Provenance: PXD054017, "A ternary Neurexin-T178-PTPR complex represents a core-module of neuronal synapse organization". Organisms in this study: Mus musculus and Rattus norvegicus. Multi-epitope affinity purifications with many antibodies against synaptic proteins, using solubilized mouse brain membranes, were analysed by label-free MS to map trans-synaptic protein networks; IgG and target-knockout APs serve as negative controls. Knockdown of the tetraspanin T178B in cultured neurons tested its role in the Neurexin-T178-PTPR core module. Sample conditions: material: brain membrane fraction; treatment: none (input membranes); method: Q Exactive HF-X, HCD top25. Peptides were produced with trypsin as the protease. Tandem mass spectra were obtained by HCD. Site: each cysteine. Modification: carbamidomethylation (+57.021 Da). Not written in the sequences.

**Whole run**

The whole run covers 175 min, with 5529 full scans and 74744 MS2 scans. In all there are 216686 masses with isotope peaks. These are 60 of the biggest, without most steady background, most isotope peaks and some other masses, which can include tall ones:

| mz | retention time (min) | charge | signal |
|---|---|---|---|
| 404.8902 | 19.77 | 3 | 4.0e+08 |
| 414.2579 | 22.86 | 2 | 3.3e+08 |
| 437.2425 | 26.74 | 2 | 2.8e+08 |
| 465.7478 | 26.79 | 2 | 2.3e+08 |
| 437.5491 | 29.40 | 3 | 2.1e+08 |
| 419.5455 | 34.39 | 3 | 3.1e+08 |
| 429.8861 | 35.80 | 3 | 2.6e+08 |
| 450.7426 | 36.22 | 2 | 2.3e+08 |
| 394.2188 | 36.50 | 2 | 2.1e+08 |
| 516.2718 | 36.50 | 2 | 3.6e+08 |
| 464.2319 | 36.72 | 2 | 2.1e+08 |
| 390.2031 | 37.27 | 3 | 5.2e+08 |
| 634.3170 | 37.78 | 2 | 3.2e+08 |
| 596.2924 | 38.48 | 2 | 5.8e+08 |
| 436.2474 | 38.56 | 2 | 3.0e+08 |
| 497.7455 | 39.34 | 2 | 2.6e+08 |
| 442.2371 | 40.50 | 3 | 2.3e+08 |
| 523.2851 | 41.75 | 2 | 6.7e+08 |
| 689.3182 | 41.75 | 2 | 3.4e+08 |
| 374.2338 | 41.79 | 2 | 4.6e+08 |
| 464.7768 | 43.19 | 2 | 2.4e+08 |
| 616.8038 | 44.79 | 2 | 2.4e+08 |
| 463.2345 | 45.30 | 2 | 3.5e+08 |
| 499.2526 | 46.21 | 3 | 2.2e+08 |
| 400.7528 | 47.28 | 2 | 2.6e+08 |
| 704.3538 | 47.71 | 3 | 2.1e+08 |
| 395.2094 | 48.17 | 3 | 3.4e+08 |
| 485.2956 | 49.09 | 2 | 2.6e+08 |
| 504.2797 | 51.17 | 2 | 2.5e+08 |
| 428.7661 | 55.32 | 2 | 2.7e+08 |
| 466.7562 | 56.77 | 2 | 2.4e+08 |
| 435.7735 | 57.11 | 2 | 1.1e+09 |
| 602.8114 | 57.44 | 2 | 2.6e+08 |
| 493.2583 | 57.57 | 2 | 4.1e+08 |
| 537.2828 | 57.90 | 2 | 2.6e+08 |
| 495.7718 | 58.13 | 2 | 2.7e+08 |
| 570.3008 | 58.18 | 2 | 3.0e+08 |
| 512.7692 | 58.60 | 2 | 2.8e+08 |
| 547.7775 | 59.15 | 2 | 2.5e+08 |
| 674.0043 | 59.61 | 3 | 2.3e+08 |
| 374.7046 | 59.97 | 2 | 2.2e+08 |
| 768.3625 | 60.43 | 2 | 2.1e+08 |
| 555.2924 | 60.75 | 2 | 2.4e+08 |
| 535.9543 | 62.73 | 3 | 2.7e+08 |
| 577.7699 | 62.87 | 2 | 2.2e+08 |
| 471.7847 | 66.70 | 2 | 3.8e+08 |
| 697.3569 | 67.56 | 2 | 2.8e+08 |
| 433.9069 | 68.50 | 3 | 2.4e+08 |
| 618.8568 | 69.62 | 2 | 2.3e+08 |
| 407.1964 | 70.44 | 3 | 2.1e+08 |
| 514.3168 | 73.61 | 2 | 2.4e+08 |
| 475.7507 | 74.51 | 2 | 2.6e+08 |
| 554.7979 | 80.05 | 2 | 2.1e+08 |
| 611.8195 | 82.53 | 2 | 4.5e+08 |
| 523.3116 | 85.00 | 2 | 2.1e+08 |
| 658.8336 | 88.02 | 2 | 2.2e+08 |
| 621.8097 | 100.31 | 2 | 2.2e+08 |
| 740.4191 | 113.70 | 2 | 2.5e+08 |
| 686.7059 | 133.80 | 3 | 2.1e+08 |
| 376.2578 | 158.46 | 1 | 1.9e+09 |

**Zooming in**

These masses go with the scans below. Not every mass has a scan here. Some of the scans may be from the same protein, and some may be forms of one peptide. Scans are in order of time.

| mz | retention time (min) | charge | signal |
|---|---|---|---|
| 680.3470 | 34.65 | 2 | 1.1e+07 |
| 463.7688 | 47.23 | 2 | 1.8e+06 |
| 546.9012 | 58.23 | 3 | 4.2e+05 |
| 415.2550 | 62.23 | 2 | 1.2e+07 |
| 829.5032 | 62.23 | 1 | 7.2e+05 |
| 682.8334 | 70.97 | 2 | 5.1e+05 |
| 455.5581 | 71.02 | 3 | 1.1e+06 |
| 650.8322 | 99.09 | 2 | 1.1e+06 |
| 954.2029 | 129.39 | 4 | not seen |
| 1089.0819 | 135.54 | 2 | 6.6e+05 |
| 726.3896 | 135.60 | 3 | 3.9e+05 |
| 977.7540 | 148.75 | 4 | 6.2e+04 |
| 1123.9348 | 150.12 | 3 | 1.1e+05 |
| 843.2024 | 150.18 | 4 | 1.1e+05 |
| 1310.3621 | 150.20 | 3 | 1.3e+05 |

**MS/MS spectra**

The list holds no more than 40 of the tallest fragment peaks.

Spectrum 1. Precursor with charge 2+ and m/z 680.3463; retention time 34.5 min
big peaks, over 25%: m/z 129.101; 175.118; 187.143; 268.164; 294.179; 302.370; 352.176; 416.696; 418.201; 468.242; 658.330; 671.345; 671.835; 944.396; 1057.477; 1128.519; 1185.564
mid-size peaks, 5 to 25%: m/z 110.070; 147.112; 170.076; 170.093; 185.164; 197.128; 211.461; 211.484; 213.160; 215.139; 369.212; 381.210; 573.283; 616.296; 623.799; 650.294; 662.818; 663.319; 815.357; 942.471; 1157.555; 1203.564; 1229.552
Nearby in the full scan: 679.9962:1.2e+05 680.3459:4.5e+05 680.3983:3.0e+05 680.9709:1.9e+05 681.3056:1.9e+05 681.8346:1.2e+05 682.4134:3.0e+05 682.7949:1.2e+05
Fragment matches: none
Candidate: not identified

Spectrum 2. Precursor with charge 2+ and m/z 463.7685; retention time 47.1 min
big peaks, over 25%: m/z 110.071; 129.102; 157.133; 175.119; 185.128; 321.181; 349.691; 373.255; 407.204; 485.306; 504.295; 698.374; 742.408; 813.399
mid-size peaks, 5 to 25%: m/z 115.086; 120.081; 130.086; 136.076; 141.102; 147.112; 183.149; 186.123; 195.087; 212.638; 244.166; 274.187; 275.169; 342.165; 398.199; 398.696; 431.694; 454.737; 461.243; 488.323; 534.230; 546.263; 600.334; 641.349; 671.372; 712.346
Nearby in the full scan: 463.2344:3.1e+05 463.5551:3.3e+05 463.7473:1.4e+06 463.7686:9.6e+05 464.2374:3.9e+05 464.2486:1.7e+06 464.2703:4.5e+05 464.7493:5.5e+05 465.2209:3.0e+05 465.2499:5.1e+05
Fragment matches:
147.112 → y1
275.169 → y3
485.306 → y5
600.334 → y6
671.372 → y7
742.408 → y8
185.128 → b2
129.102 → y1-H2O
130.086 → y1-NH3
186.123 → y2-H2O
157.133 → a2
Candidate: AIAADPIAGK 0.99
From: Low-density lipoprotein receptor-related protein 1B (Lrp1b, Q9JI18)

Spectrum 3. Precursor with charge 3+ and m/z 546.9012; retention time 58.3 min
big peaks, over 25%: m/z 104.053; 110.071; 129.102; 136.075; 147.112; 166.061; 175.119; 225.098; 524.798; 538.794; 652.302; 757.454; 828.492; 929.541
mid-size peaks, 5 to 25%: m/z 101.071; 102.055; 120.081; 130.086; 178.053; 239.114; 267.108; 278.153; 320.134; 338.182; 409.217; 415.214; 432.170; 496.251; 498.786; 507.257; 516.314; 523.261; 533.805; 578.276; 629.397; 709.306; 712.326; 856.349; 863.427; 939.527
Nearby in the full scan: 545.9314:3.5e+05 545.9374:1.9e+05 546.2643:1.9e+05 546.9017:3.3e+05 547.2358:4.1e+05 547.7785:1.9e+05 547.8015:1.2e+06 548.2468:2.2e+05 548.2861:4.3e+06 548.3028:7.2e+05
Fragment matches:
147.112 → y1
278.153 → y2
415.214 → y3
578.276 → y4
856.349 → y6
225.098 → b2
338.182 → b3
409.217 → b4
523.261 → b5
652.302 → b6
129.102 → y1-H2O
130.086 → y1-NH3
432.170 → int(MYH)
102.055 → imm(E)
104.053 → imm(M)
110.071 → imm(H)
136.075 → imm(Y)
Candidate: SHLANEMM(ox)MYHMK 0.85; else SHLANEMMM(ox)YHMK 0.05; else SHLANEM(ox)MMYHMK 0.05
The fragments leave the site open.
From: cGMP-dependent 3',5'-cyclic phosphodiesterase (Pde2a, Q922S4)

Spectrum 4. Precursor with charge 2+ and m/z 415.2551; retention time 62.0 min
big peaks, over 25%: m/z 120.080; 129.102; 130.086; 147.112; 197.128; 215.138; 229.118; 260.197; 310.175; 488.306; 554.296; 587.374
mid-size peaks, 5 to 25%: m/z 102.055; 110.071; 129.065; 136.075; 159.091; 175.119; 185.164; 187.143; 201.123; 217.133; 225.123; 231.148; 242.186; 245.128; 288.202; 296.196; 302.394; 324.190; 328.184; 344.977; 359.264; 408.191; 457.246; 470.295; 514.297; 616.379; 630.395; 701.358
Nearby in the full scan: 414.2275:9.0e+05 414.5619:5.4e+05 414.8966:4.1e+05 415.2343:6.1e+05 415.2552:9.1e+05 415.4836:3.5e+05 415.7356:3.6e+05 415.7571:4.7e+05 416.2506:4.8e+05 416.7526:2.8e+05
Fragment matches:
147.112 → y1
260.197 → y2
359.264 → y3
488.306 → y4
587.374 → y5
129.102 → y1-H2O
130.086 → y1-NH3
242.186 → y2-H2O
470.295 → y4-H2O
225.123 → b2-H2O
324.190 → b3-H2O
102.055 → a1
215.138 → a2
310.175 → int(VEV-H2O)
328.184 → int(VEV)
Candidate: ELVEVIK 0.90

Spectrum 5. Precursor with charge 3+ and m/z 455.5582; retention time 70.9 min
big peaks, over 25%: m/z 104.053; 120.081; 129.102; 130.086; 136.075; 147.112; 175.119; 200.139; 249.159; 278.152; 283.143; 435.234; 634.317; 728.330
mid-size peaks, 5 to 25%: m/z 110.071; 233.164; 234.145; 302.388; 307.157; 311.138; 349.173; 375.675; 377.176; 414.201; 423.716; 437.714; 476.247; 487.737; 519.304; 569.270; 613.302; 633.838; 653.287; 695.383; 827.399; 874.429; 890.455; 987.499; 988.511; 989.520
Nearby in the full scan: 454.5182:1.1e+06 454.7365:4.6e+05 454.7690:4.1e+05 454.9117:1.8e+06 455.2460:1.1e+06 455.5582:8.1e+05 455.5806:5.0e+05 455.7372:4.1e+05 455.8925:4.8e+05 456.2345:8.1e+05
Fragment matches:
175.119 → y1
377.176 → y3
476.247 → y4
613.302 → y5
307.157 → y5^2
728.330 → y6
827.399 → y7
414.201 → y7^2
487.737 → y8^2
569.270 → y9^2
200.139 → a2
283.143 → int(YF-CO)
311.138 → int(YF)
110.071 → imm(H)
120.081 → imm(F)
136.075 → imm(Y)
Candidate: NIYFVDHVSDR 0.99
From: Low-density lipoprotein receptor-related protein 1B (Lrp1b, Q9JI18)

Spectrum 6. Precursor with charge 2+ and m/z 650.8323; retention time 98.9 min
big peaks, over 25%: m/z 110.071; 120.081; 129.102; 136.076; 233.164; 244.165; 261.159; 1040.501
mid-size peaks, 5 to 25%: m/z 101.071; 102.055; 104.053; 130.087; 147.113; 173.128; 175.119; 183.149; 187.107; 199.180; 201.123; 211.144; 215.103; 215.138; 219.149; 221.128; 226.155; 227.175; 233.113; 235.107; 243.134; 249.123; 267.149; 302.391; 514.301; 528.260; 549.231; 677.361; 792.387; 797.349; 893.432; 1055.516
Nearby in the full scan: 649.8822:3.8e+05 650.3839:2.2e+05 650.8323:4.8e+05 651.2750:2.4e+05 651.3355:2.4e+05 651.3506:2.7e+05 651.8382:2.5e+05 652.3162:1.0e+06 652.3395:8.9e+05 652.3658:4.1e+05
Fragment matches:
147.113 → y1
244.165 → y2
514.301 → y5
677.361 → y6
792.387 → y7
893.432 → y8
1040.501 → y9
261.159 → b2
129.102 → y1-H2O
130.087 → y1-NH3
226.155 → y2-H2O
233.164 → a2
221.128 → int(FT-CO)
249.123 → int(FT)
120.081 → imm(F)
136.076 → imm(Y)
Candidate: LFFTDYGNVPK 0.99
From: Low-density lipoprotein receptor-related protein 1B (Lrp1b, Q9JI18)

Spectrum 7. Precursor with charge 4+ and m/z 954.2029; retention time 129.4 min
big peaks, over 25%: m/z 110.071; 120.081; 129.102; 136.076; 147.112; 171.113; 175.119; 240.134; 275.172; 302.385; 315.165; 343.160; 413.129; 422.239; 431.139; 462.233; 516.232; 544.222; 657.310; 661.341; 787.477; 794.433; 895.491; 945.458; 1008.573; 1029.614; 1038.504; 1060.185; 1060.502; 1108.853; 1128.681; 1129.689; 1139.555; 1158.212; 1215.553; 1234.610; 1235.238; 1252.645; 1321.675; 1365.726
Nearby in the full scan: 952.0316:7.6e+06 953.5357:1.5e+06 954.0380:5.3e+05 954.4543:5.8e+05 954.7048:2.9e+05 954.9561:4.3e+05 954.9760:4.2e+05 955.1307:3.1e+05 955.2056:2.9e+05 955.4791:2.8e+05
Fragment matches:
147.112 → y1
275.172 → y2
422.239 → y3
794.433 → y7
895.491 → y8
1008.573 → y9
1108.853 → y28^3
171.113 → b2
343.160 → b4
129.102 → y1-H2O
315.165 → a4
110.071 → imm(H)
120.081 → imm(F)
136.076 → imm(Y)
Candidate: LGGDFFTDEDEHVIQHCFHYTGTVLTSTLAFQK 0.90
From: a variant or close relative of cGMP-dependent 3',5'-cyclic phosphodiesterase (Pde2a, Q922S4)

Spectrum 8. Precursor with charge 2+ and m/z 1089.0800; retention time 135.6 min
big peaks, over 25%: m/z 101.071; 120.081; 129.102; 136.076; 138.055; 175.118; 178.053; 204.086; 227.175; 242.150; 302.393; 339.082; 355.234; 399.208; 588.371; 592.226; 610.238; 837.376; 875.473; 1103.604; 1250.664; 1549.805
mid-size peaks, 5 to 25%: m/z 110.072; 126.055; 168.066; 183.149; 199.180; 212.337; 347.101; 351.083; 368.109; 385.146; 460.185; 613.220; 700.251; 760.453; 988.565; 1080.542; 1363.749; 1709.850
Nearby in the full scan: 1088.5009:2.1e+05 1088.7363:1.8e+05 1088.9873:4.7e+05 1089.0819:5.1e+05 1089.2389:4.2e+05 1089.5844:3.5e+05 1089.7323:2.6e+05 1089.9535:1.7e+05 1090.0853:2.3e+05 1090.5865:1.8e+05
Fragment matches:
588.371 → y5
760.453 → y7
875.473 → y8
988.565 → y9
1103.604 → y10
1250.664 → y11
1363.749 → y12
1549.805 → y14
1709.850 → y15
227.175 → b2
355.234 → b3
129.102 → y1-H2O
199.180 → a2
347.101 → int(CGE)
460.185 → int(LCGE)
101.071 → imm(Q)
120.081 → imm(F)
Candidate: ILQLCGELFDLDATSLQLK 0.99
From: cGMP-dependent 3',5'-cyclic phosphodiesterase (Pde2a, Q922S4)

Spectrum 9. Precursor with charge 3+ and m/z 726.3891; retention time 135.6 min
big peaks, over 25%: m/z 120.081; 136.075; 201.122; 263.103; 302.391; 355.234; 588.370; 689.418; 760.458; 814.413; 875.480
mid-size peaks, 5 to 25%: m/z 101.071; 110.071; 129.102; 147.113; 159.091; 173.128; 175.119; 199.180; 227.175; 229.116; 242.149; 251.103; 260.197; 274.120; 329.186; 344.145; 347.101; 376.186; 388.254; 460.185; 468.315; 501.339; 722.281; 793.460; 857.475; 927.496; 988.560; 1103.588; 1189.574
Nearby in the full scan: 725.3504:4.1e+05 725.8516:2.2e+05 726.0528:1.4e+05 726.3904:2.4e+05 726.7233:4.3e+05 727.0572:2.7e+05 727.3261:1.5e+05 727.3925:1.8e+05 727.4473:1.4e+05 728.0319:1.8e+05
The same neutral mass as scan 8, at another charge and at about the same time. Recurring here: scan 8's b2, b3, y5, y7, y8, y9 and y10.
Fragment matches:
147.113 → y1
260.197 → y2
388.254 → y3
501.339 → y4
588.370 → y5
689.418 → y6
760.458 → y7
875.480 → y8
988.560 → y9
1103.588 → y10
227.175 → b2
355.234 → b3
468.315 → b4
814.413 → b7
927.496 → b8
129.102 → y1-H2O
857.475 → y8-H2O
199.180 → a2
173.128 → int(SL-CO)
201.122 → int(SL)
229.116 → int(DL)
242.149 → int(LQ)
263.103 → int(FD)
274.120 → int(LC)
329.186 → int(SLQ)
344.145 → int(DLD)
347.101 → int(CGE)
376.186 → int(LFD)
460.185 → int(LCGE)
101.071 → imm(Q)
120.081 → imm(F)
Candidate: ILQLCGELFDLDATSLQLK 0.99
From: cGMP-dependent 3',5'-cyclic phosphodiesterase (Pde2a, Q922S4)

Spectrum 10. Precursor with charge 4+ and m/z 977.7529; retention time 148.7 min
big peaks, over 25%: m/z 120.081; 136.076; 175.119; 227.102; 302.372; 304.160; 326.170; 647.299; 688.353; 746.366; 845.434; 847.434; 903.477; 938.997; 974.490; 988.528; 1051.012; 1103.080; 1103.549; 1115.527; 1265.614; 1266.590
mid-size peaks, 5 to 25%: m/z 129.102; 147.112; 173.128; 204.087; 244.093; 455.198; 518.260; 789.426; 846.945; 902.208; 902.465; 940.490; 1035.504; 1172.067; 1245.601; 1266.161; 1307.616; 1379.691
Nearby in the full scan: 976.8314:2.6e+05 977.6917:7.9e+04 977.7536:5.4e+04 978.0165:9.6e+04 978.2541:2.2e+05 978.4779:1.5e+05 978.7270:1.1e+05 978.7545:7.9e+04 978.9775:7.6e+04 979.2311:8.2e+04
Fragment matches:
175.119 → y1
304.160 → y2
518.260 → y4
647.299 → y5
746.366 → y6
845.434 → y7
974.490 → y8
1103.549 → y9
1266.590 → y10
1379.691 → y11
789.426 → b14^2
846.945 → b15^2
903.477 → b16^2
938.997 → b17^2
988.528 → b18^2
227.102 → int(PE)
326.170 → int(PDL)
455.198 → int(PMPE)
120.081 → imm(F)
136.076 → imm(Y)
Candidate: DLLHIGTQARPDLFDLAVPMPEVLYEEVVEVDER 0.90
From: 5-oxoprolinase (Oplah, Q8K010)

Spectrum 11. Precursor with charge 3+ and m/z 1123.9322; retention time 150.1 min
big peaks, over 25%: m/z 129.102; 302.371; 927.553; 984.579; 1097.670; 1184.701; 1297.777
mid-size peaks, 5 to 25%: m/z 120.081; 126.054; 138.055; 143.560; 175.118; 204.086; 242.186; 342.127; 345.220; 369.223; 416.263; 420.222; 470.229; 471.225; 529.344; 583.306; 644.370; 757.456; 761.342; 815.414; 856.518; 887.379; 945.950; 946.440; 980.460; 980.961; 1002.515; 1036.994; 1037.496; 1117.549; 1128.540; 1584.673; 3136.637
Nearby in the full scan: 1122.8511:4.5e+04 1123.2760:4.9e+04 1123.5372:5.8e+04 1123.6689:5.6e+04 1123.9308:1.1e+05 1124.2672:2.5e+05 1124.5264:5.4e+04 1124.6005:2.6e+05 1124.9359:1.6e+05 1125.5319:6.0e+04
Fragment matches:
175.118 → y1
345.220 → y3
416.263 → y4
529.344 → y5
644.370 → y6
757.456 → y7
856.518 → y8
927.553 → y9
984.579 → y10
1097.670 → y11
1184.701 → y12
1297.777 → y13
242.186 → b2
583.306 → b5
1002.515 → b9
980.460 → b18^2
1036.994 → b19^2
1128.540 → b21-NH3^2
342.127 → int(PDE)
420.222 → int(PPPQ)
470.229 → int(KPDE)
980.961 → b18^2 iso1
1037.496 → b19^2 iso1
Candidate: LKPDEPPPQPCADSLQDALLSLGAVIDIAGLR 0.99
From: cGMP-dependent 3',5'-cyclic phosphodiesterase (Pde2a, Q922S4)

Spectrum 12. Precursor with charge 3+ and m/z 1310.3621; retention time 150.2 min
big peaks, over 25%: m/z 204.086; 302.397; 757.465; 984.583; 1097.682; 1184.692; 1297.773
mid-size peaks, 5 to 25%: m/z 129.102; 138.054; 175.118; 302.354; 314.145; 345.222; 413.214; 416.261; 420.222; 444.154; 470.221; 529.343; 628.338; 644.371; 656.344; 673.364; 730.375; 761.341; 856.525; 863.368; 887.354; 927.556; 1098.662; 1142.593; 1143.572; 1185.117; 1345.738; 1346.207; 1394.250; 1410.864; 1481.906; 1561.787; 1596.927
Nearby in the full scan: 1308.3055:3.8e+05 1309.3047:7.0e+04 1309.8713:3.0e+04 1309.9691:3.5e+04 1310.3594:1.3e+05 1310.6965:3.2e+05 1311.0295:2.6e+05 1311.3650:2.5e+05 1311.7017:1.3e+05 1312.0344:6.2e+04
Relative to scan 11, this peptide measures about 559.29 Da heavier. Recurring here: that scan's y6, y7, y8, y9, y10, y11, y12 and y13. Moved by the same mass: scan 11's b5 to 1142.593 (b10 here), b9 to 1561.787 (b14 here).
Fragment matches:
175.118 → y1
345.222 → y3
416.261 → y4
529.343 → y5
644.371 → y6
757.465 → y7
856.525 → y8
927.556 → y9
984.583 → y10
1097.682 → y11
1184.692 → y12
1297.773 → y13
1410.864 → y14
1481.906 → y15
1596.927 → y16
1394.250 → y27^2
314.145 → b3
413.214 → b4
673.364 → b6
1142.593 → b10
1561.787 → b14
656.344 → b6-NH3
420.222 → int(PPPQ)
444.154 → int(PCAD)
470.221 → int(KPDE)
Candidate: GQQVFLKPDEPPPQPCADSLQDALLSLGAVIDIAGLR 0.90
From: cGMP-dependent 3',5'-cyclic phosphodiesterase (Pde2a, Q922S4)

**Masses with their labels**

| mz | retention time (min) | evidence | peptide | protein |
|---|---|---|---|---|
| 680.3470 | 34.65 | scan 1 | unassigned | - |
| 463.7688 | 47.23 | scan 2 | AIAADPIAGK | Lrp1b |
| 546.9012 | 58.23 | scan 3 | SHLANEMM(ox)MYHMK (site uncertain) | Pde2a |
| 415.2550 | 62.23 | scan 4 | ELVEVIK | - |
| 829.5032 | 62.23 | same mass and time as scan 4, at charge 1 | ELVEVIK | - |
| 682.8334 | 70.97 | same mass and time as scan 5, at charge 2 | NIYFVDHVSDR | Lrp1b |
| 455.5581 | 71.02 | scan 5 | NIYFVDHVSDR | Lrp1b |
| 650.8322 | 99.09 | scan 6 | LFFTDYGNVPK | Lrp1b |
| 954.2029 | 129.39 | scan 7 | LGGDFFTDEDEHVIQHCFHYTGTVLTSTLAFQK | a variant or close relative of Pde2a |
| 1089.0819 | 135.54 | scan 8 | ILQLCGELFDLDATSLQLK | Pde2a |
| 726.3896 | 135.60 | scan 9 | ILQLCGELFDLDATSLQLK | Pde2a |
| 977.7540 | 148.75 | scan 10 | DLLHIGTQARPDLFDLAVPMPEVLYEEVVEVDER | Oplah |
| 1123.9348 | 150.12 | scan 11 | LKPDEPPPQPCADSLQDALLSLGAVIDIAGLR | Pde2a |
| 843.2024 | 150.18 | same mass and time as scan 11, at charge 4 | LKPDEPPPQPCADSLQDALLSLGAVIDIAGLR | Pde2a |
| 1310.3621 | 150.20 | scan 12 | GQQVFLKPDEPPPQPCADSLQDALLSLGAVIDIAGLR | Pde2a |

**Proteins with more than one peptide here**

- Scans 2, 5 and 6: 3 peptides of Low-density lipoprotein receptor-related protein 1B (Lrp1b, Q9JI18). These scans cover residues 296-306 and 330-350 of its 4599 residues.
- Scans 3, 7, 8, 9, 11 and 12: 5 peptides of cGMP-dependent 3',5'-cyclic phosphodiesterase (Pde2a, Q922S4) or of its close relatives.